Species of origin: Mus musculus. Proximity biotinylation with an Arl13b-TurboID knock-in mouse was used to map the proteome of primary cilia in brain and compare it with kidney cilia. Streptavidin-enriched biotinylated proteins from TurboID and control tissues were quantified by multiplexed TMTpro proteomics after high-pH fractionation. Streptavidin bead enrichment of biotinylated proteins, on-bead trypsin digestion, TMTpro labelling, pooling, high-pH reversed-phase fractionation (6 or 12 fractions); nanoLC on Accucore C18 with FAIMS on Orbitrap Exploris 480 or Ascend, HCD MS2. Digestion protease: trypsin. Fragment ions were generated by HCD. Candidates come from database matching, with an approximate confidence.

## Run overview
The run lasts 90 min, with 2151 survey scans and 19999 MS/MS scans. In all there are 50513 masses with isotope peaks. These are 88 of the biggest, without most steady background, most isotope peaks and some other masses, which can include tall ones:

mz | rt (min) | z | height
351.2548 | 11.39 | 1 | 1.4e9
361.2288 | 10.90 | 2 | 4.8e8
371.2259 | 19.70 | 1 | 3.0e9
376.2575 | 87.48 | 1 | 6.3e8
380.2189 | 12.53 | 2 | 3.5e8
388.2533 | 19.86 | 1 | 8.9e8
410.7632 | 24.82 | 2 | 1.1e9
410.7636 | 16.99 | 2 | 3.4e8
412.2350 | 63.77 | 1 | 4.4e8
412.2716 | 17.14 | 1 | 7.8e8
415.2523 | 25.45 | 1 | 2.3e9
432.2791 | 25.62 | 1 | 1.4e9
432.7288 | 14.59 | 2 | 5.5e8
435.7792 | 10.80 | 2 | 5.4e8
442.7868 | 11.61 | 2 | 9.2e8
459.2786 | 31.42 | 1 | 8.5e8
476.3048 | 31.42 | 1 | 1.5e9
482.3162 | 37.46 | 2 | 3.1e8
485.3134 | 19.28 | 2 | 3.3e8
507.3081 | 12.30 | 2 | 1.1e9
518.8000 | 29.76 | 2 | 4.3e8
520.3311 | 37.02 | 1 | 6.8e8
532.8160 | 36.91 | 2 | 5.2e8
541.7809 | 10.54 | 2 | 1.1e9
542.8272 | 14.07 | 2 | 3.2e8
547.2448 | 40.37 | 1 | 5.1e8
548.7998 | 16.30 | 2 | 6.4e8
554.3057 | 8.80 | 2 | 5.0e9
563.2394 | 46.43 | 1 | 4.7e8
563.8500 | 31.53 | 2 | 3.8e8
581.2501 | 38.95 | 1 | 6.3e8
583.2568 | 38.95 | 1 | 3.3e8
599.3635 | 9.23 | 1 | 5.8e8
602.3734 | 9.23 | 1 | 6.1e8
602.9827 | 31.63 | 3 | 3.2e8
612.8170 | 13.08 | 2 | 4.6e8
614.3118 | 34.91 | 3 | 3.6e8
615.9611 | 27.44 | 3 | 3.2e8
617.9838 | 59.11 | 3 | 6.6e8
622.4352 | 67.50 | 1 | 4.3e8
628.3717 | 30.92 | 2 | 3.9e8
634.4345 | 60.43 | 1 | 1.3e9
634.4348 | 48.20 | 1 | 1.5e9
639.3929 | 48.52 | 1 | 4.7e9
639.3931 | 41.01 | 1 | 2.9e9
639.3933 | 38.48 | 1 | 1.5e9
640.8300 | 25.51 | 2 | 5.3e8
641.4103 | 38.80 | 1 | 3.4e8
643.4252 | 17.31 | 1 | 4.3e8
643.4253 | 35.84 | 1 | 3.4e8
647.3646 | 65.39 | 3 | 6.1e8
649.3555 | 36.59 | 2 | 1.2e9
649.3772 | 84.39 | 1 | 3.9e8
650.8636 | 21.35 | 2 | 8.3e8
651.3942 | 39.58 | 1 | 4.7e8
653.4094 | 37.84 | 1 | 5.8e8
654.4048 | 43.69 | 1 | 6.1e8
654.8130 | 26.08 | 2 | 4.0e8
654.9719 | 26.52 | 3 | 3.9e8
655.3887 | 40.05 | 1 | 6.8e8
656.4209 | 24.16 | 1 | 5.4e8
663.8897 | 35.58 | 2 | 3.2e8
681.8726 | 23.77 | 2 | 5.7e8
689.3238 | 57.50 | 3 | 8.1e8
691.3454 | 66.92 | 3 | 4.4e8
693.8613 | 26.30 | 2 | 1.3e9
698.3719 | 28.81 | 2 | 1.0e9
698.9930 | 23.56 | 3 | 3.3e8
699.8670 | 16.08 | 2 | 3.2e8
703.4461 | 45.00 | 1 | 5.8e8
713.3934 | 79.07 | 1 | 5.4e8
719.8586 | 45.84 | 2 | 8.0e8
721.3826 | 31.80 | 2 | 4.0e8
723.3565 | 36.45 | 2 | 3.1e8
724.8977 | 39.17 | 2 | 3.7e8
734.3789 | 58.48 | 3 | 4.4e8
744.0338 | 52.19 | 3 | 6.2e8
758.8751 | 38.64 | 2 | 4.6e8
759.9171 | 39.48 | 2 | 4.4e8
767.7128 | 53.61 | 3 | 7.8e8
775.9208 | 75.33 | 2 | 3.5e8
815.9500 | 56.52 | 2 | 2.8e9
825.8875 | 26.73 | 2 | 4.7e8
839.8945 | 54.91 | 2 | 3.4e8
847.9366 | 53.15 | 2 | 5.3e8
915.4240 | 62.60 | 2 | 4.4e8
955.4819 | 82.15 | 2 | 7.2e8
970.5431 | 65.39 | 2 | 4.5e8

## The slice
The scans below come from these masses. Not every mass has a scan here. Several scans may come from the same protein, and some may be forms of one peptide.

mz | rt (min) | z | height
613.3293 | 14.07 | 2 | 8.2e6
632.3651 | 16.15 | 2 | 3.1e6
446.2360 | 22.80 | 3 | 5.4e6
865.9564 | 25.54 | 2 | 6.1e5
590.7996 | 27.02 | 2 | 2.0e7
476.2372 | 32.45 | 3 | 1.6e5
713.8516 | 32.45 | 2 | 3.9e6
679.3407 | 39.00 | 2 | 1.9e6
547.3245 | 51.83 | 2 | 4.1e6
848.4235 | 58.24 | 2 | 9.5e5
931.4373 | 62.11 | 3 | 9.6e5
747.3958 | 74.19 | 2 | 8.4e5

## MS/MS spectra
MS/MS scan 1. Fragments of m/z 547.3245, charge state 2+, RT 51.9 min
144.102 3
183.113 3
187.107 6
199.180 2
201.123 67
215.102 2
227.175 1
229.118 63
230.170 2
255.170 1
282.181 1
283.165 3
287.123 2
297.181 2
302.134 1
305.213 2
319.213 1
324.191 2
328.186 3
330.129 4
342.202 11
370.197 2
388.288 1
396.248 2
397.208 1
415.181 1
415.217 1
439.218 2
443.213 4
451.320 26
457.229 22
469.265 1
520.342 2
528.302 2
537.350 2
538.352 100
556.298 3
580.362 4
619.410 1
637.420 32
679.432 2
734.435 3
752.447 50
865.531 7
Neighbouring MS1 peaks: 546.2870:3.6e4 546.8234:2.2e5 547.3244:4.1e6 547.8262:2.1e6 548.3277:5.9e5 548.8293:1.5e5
Peptide candidates:
* DLLDVSK[TMTpro], probability 98%
Annotation:
mz,ion
187.107,VS internal
199.180,LL-28 internal
201.123,a2
215.102,DV internal
227.175,LL internal
229.118,b2
302.134,DVS internal
305.213,cleaved tag
324.191,b3-18
328.186,LDV internal
342.202,b3
415.217,LDVS internal
439.218,b4-18
451.320,y1
457.229,b4
520.342,y2-18
528.302,a5
538.352,y2
556.298,b5
619.410,y3-18
637.420,y3
734.435,y4-18
752.447,y4
865.531,y5

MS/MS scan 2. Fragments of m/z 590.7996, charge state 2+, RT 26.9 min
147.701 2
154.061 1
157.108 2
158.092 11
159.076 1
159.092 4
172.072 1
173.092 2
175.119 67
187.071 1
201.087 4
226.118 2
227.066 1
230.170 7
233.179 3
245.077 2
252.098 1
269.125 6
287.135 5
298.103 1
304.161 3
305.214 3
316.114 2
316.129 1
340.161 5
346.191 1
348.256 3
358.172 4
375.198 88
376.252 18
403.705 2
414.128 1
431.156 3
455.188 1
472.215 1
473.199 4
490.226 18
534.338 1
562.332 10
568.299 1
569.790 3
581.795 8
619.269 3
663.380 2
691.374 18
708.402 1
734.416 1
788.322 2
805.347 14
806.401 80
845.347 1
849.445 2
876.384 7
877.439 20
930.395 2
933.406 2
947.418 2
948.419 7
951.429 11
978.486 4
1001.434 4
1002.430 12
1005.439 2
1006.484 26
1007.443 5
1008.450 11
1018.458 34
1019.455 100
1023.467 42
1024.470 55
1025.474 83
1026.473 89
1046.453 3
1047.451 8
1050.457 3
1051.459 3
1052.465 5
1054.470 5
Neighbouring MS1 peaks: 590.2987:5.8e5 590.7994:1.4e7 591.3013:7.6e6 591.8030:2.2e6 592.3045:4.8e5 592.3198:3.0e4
Peptide candidates:
* [TMTpro]-AWEDAER, probability 99%
Annotation:
mz,ion
157.108,y1-18
158.092,y1-17
159.076,DA-28 internal
159.092,Imm-W
173.092,AE-28 internal
175.119,y1
187.071,DA internal
201.087,AE internal
227.066,ED-18 internal
245.077,ED internal
287.135,y2-17
298.103,EDA-18 internal
304.161,y2
305.214,cleaved tag
316.114,EDA internal
316.129,WE internal
348.256,a1
358.172,y3-17
375.198,y3
376.252,b1
431.156,WED internal
472.215,y4-18
473.199,y4-17
490.226,y4
534.338,a2
562.332,b2
581.795,precursor-18^2+
619.269,y5
663.380,a3
691.374,b3
788.322,y6-17
805.347,y6
806.401,b4
849.445,a5
877.439,b5
978.486,a6
1006.484,b6

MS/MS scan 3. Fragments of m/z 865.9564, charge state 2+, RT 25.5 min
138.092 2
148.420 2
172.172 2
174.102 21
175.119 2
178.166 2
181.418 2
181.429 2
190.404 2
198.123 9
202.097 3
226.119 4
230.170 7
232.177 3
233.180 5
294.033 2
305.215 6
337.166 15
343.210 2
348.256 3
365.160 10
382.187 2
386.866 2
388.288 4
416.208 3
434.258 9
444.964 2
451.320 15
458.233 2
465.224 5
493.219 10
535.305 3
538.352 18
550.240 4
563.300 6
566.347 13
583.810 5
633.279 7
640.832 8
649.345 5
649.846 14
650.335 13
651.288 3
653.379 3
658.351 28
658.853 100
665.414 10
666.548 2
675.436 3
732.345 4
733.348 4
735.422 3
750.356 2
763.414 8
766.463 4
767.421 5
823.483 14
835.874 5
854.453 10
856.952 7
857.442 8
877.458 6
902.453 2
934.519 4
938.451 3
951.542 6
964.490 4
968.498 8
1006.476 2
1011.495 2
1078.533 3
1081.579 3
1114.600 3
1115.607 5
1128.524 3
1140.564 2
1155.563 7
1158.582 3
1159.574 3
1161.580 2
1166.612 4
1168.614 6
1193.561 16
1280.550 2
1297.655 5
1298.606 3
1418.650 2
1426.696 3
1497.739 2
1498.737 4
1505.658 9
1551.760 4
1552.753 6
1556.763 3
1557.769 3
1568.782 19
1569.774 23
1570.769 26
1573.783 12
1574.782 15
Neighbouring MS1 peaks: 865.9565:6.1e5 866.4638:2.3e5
Peptide candidates:
* [TMTpro]-EESLNSNDSK[TMTpro], probability 99%
Annotation:
mz,ion
305.215,cleaved tag
434.258,b1
451.320,y1
535.305,a2
538.352,y2
563.300,b2
650.335,b3
653.379,y3
735.422,a4
763.414,b4
767.421,y4
854.453,y5
856.952,precursor-18^2+
857.442,precursor-17^2+
877.458,b5
964.490,b6
968.498,y6
1078.533,b7
1081.579,y7
1168.614,y8
1193.561,b8
1297.655,y9

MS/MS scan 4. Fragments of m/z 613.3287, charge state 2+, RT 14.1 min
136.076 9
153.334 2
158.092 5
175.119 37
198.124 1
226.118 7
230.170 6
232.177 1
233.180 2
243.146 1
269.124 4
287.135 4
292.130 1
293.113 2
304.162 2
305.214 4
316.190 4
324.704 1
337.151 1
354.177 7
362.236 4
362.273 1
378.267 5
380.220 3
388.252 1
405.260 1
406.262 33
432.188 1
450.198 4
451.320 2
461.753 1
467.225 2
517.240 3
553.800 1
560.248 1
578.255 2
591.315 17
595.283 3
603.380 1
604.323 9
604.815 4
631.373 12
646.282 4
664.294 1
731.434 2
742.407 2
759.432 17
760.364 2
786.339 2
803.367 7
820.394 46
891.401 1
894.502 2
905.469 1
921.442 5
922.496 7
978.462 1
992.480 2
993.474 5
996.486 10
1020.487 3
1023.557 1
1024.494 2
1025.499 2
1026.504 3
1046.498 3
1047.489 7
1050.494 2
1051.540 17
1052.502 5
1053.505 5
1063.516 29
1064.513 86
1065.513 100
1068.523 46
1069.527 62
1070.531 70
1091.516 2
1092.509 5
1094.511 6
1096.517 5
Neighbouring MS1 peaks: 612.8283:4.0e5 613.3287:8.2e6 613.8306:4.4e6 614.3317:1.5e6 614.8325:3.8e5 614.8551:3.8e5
Peptide candidates:
* [TMTpro]-TPQQYER, probability 99%
Annotation:
mz,ion
136.076,Imm-Y
158.092,y1-17
175.119,y1
287.135,y2-17
304.162,y2
305.214,cleaved tag
354.177,PQQ internal
378.267,a1
406.262,b1
450.198,y3-17
467.225,y3
517.240,PQQY internal
578.255,y4-17
595.283,y4
603.380,a3
604.323,precursor-18^2+
604.815,precursor-17^2+
631.373,b3
646.282,PQQYE internal
731.434,a4
742.407,b4-17
759.432,b4
803.367,y6-17
820.394,y6
894.502,a5
905.469,b5-17
922.496,b5
1051.540,b6

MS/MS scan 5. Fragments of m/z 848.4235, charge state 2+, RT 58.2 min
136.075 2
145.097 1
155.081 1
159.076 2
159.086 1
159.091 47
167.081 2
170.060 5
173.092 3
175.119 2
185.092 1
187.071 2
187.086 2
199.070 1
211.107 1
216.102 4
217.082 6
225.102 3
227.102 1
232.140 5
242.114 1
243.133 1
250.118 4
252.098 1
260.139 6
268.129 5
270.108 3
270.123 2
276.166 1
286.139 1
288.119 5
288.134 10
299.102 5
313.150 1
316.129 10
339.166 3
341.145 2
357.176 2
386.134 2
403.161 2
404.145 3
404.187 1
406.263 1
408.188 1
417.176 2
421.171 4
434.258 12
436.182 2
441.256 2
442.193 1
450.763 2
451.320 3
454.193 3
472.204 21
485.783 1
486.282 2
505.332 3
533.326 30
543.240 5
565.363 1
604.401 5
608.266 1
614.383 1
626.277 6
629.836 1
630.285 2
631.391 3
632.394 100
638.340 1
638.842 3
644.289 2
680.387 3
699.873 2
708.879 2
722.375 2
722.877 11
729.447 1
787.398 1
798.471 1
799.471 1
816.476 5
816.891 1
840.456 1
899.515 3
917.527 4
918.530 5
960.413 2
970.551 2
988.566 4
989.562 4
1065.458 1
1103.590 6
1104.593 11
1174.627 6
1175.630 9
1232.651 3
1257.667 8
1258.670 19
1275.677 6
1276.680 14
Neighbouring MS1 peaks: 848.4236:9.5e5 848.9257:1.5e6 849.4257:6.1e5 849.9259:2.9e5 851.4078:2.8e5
Peptide candidates:
* [TMTpro]-EVVPSTADATWES, probability 99%
Annotation:
mz,ion
145.097,TA-28 internal
155.081,TA-18 internal
159.076,AD-28 internal
159.091,Imm-W
167.081,PS-18 internal
173.092,TA internal
185.092,PS internal
187.071,AD internal
217.082,y2-18
260.139,TW-28 internal
268.129,PST-18 internal
270.108,TAD-18 internal
270.123,TW-18 internal
286.139,PST internal
288.119,TAD internal
288.134,TW internal
316.129,WE internal
357.176,PSTA internal
403.161,y3-18
406.263,a1
417.176,TWE internal
421.171,y3
434.258,b1
472.204,PSTAD internal
505.332,a2
533.326,b2
543.240,PSTADA internal
604.401,a3
614.383,b3-18
632.394,b3
729.447,b4
798.471,b5-18
799.471,b5-18 iso1
816.476,b5
899.515,b6-18
917.527,b6
970.551,b7-18
988.566,b7
989.562,b7 iso1
1103.590,b8
1174.627,b9
1257.667,b10-18
1275.677,b10

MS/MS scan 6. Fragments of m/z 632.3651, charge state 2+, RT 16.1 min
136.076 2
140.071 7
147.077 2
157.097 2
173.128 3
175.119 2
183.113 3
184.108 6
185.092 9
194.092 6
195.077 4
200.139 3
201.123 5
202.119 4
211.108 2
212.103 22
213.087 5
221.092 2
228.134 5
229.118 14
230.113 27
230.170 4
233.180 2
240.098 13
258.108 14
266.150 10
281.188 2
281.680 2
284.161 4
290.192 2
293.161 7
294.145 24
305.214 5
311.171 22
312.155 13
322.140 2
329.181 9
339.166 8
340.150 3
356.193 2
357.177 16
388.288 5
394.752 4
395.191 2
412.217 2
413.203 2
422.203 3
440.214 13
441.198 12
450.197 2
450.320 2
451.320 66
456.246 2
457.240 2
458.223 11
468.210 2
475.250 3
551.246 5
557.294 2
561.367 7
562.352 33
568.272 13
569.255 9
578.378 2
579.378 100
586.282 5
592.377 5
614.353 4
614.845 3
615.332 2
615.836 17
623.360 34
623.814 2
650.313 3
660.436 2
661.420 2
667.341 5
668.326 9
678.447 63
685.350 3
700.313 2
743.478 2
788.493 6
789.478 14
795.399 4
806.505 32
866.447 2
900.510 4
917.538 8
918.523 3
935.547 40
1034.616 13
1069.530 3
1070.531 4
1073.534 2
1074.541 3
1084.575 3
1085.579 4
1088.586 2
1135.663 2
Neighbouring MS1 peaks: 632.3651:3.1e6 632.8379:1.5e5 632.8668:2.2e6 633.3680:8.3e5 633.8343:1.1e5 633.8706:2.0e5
Peptide candidates:
* QTVEQVQK[TMTpro], probability 99%
Annotation:
mz,ion
173.128,TV-28 internal
183.113,TV-18 internal
200.139,QV-28 internal
201.123,TV internal
202.119,a2
211.108,VE-18 internal
212.103,b2-18
213.087,b2-17
228.134,QV internal
229.118,VE internal
230.113,b2
240.098,EQ-18 internal
258.108,EQ internal
305.214,cleaved tag
311.171,b3-18
312.155,b3-17
329.181,b3
339.166,VEQ-18 internal
356.193,QVQ internal
357.177,VEQ internal
440.214,b4-18
441.198,b4-17
451.320,y1
456.246,VEQV internal
458.223,b4
561.367,y2-18
562.352,y2-17
568.272,b5-18
569.255,b5-17
579.378,y2
586.282,b5
623.360,precursor-18^2+
660.436,y3-18
661.420,y3-17
667.341,b6-18
668.326,b6-17
678.447,y3
685.350,b6
788.493,y4-18
789.478,y4-17
795.399,b7-18
806.505,y4
917.538,y5-18
918.523,y5-17
935.547,y5
1034.616,y6
1135.663,y7

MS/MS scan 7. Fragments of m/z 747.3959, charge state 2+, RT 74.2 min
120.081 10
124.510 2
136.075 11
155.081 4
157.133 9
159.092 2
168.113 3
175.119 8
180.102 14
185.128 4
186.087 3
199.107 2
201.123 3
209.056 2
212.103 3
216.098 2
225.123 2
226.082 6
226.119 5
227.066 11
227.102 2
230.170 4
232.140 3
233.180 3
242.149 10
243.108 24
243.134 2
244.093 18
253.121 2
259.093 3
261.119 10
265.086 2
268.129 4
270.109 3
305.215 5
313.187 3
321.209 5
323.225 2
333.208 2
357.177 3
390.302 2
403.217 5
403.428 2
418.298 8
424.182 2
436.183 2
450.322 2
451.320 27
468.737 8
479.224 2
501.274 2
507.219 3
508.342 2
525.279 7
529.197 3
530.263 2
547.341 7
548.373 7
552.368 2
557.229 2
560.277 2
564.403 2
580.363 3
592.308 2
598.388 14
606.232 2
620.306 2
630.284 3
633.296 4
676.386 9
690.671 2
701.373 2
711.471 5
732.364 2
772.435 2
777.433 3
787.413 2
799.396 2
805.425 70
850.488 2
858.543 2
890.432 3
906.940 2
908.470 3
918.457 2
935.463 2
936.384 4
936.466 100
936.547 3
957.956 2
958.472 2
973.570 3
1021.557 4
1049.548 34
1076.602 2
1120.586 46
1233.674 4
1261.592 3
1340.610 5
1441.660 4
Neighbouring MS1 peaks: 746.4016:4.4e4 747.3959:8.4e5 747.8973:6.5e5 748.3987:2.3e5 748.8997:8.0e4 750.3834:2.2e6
Peptide candidates:
* [TMTpro]-IEEEMLALQN, probability 99%
Annotation:
mz,ion
157.133,LA-28 internal
185.128,LA internal
242.149,LQ internal
243.108,y2-18
244.093,y2-17
259.093,EE internal
261.119,y2
305.215,cleaved tag
313.187,ALQ internal
357.177,y3-17
390.302,a1
418.298,b1
547.341,b2
676.386,b3
777.433,a4
787.413,b4-18
805.425,b4
908.470,a5
918.457,b5-18
936.466,b5
1021.557,a6
1049.548,b6
1120.586,b7
1233.674,b8

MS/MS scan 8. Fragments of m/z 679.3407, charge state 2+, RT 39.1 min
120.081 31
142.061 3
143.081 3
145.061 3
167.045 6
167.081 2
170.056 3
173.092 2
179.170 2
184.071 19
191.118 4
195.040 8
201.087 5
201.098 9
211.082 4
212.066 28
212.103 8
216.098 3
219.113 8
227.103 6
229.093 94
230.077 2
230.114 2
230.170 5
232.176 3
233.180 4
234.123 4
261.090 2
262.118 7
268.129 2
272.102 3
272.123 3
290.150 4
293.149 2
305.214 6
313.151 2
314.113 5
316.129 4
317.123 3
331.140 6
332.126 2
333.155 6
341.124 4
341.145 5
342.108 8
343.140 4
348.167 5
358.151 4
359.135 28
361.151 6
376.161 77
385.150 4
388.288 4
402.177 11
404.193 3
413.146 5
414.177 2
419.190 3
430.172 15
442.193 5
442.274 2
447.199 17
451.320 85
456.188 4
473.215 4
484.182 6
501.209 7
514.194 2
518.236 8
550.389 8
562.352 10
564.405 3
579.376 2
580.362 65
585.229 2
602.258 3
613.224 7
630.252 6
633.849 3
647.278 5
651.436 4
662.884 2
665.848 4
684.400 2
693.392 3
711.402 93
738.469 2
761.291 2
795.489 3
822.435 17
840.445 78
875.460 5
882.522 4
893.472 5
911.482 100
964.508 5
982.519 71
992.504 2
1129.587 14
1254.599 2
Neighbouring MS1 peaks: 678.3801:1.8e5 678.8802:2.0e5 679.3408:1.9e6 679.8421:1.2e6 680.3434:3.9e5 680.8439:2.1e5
Peptide candidates:
* NNFAAEMEK[TMTpro], probability 99%
Annotation:
mz,ion
120.081,Imm-F
143.081,AA internal
173.092,AE-28 internal
191.118,FA-28 internal
201.087,AE internal
201.098,a2
211.082,b2-18
212.066,b2-17
219.113,FA internal
229.093,b2
234.123,NF-28 internal
261.090,EM internal
262.118,NF internal
272.123,AAE internal
290.150,FAA internal
305.214,cleaved tag
332.126,AEM internal
333.155,NFA internal
348.167,a3
358.151,b3-18
359.135,b3-17
376.161,b3
404.193,NFAA internal
419.190,FAAE internal
430.172,b4-17
447.199,b4
451.320,y1
501.209,b5-17
518.236,b5
562.352,y2-18
580.362,y2
630.252,b6-17
647.278,b6
693.392,y3-18
711.402,y3
761.291,b7-17
822.435,y4-18
840.445,y4
893.472,y5-18
911.482,y5
964.508,y6-18
982.519,y6
1129.587,y7

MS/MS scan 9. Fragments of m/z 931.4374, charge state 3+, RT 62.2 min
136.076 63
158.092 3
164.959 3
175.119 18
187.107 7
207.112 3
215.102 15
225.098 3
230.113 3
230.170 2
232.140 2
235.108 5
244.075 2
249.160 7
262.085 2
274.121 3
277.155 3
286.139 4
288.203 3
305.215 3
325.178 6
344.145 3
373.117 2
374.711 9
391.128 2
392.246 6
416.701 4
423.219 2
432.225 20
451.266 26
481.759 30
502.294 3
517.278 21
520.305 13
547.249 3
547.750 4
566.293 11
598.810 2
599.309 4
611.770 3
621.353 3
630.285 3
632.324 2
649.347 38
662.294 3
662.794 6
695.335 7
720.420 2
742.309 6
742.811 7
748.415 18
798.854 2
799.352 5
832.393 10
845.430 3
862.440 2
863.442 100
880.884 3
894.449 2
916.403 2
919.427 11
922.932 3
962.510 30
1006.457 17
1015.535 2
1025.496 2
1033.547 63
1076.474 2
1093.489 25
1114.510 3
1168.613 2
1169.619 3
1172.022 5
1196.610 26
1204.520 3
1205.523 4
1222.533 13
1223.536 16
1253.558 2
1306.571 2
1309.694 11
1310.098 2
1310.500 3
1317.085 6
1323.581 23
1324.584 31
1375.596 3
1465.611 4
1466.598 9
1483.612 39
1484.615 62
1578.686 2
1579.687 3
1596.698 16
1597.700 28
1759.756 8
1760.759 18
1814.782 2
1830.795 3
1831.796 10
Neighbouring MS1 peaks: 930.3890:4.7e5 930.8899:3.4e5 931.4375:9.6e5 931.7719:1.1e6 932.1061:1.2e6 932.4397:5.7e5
Peptide candidates:
* [TMTpro]-SQEVDVAYIC[Carbamidomethyl]TESSSHEDYIR, probability 99%
Annotation:
mz,ion
136.076,Imm-Y
158.092,y1-17
175.119,y1
187.107,VD-28 internal
207.112,AY-28 internal
215.102,VD internal
225.098,SH internal
235.108,AY internal
244.075,C[Carbamidomethyl]T-18 internal
249.160,YI-28 internal
262.085,C[Carbamidomethyl]T internal
274.121,IC[Carbamidomethyl] internal
277.155,YI internal
286.139,DVA internal
288.203,y2
305.215,cleaved tag
344.145,EVD internal
373.117,C[Carbamidomethyl]TE-18 internal
391.128,C[Carbamidomethyl]TE internal
392.246,b1
416.701,y6^2+
451.266,y3
502.294,b2-18
520.305,b2
547.249,y9^2+
547.750,y9^2+ iso1
566.293,y4
611.770,y10^2+
621.353,a3
632.324,b3-17
649.347,b3
662.294,y11^2+
695.335,y5
720.420,a4
742.309,y12^2+
742.811,y12^2+ iso1
748.415,b4
798.854,y13^2+
832.393,y6
845.430,b5-18
863.442,b5
919.427,y7
962.510,b6
1006.457,y8
1015.535,b7-18
1033.547,b7
1093.489,y9
1168.613,a8
1169.619,a8 iso1
1196.610,b8
1204.520,y10-18
1222.533,y10
1223.536,y10 iso1
1309.694,b9
1323.581,y11
1324.584,y11 iso1
1465.611,y12-18
1483.612,y12
1484.615,y12 iso1
1578.686,y13-18
1579.687,y13-18 iso1
1596.698,y13
1597.700,y13 iso1
1759.756,y14
1830.795,y15

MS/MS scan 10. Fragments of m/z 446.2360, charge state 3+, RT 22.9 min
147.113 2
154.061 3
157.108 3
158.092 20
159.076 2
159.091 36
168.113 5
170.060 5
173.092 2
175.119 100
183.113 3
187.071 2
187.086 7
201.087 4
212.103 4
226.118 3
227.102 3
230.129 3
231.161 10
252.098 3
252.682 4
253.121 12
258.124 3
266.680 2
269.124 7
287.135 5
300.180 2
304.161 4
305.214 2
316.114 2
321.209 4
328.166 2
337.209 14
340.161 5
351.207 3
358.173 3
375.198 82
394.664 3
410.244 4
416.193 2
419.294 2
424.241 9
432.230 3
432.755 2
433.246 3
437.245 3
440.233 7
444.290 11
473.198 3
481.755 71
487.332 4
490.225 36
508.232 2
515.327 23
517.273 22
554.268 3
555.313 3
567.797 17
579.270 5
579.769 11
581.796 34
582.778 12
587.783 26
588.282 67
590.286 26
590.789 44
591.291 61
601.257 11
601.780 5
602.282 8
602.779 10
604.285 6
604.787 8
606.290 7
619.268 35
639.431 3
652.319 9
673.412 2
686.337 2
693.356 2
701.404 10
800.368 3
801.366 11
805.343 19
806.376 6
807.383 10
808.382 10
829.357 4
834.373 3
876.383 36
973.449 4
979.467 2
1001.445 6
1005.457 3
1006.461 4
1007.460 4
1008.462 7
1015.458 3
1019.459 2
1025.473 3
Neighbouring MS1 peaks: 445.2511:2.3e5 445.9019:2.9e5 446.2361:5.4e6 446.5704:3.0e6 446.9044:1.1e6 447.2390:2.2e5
Relative to scan 2, the neutral mass is about 156.10 Da heavier. The peaks in common include that scan's y1, y2, y3, y4, y5 and y6.
Peptide candidates:
* [TMTpro]-RAWEDAER, probability 99%
Annotation:
mz,ion
157.108,y1-18
158.092,y1-17
159.076,DA-28 internal
159.091,Imm-W
173.092,AE-28 internal
175.119,y1
187.071,DA internal
201.087,AE internal
230.129,AW-28 internal
231.161,b1^2+
258.124,AW internal
266.680,b2^2+
287.135,y2-17
304.161,y2
305.214,cleaved tag
316.114,EDA internal
351.207,b3-17^2+
358.173,y3-17
375.198,y3
394.664,y6-17^2+
424.241,b4^2+
440.233,precursor-18^3+
473.198,y4-17
481.755,b5^2+
490.225,y4
515.327,b2-17
517.273,b6^2+
581.796,b7^2+
601.257,y5-18
619.268,y5
701.404,b3-17
805.343,y6
876.383,y7

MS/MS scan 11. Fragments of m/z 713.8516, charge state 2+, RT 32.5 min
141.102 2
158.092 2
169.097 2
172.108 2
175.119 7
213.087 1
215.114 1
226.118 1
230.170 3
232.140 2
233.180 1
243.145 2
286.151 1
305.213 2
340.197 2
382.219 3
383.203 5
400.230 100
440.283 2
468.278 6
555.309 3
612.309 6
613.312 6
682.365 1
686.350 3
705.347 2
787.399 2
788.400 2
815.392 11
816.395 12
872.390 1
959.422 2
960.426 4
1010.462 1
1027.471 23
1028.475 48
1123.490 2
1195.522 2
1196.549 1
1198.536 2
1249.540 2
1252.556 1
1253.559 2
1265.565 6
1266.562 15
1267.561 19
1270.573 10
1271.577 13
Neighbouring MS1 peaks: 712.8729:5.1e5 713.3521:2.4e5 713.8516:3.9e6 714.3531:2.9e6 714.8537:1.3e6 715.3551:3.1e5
Peptide candidates:
* [TMTpro]-YSMEPDPAGR, probability 99%
Annotation:
mz,ion
141.102,PA-28 internal
158.092,y1-17
169.097,PA internal
175.119,y1
213.087,PD internal
215.114,y2-17
226.118,PAG internal
232.140,y2
286.151,y3-17
305.213,cleaved tag
382.219,y4-18
383.203,y4-17
400.230,y4
440.283,a1
468.278,b1
555.309,b2
612.309,y6
686.350,b3
787.399,a4
815.392,b4
872.390,y8
959.422,y9
1027.471,b6

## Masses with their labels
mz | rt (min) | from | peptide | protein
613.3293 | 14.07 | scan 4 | [TMTpro]-TPQQYER | Gabbr2
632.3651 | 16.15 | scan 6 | QTVEQVQK[TMTpro] | Phf24
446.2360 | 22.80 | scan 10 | [TMTpro]-RAWEDAER | Ncan
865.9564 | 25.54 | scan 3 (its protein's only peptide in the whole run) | [TMTpro]-EESLNSNDSK[TMTpro] | Nemf (rests on one peptide)
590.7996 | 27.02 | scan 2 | [TMTpro]-AWEDAER | Ncan
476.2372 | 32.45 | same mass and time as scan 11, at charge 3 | [TMTpro]-YSMEPDPAGR | Gabbr2
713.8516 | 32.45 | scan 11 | [TMTpro]-YSMEPDPAGR | Gabbr2
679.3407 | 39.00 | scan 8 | NNFAAEMEK[TMTpro] | Taok1
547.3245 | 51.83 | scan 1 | DLLDVSK[TMTpro] | Kif5b (or a close relative)
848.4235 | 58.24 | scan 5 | [TMTpro]-EVVPSTADATWES | Ncan
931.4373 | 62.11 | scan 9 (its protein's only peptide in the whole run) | [TMTpro]-SQEVDVAYIC[Carbamidomethyl]TESSSHEDYIR | Blvra (rests on one peptide)
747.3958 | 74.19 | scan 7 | [TMTpro]-IEEEMLALQN | Taok1

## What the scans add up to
- Scans 2, 5 and 10: 3 peptides of Neurocan core protein (Ncan, P55066). These scans cover residues 829-841 and 1059-1066 of its 1268 residues.
- Scans 4 and 11: 2 peptides of Gamma-aminobutyric acid type B receptor subunit 2 (Gabbr2, Q80T41). These scans cover residues 333-339 and 627-636 of its 940 residues.
- Scans 7 and 8: 2 peptides of Serine/threonine-protein kinase TAO1 (Taok1, Q5F2E8). These scans cover residues 505-513 and 849-858 of its 1001 residues.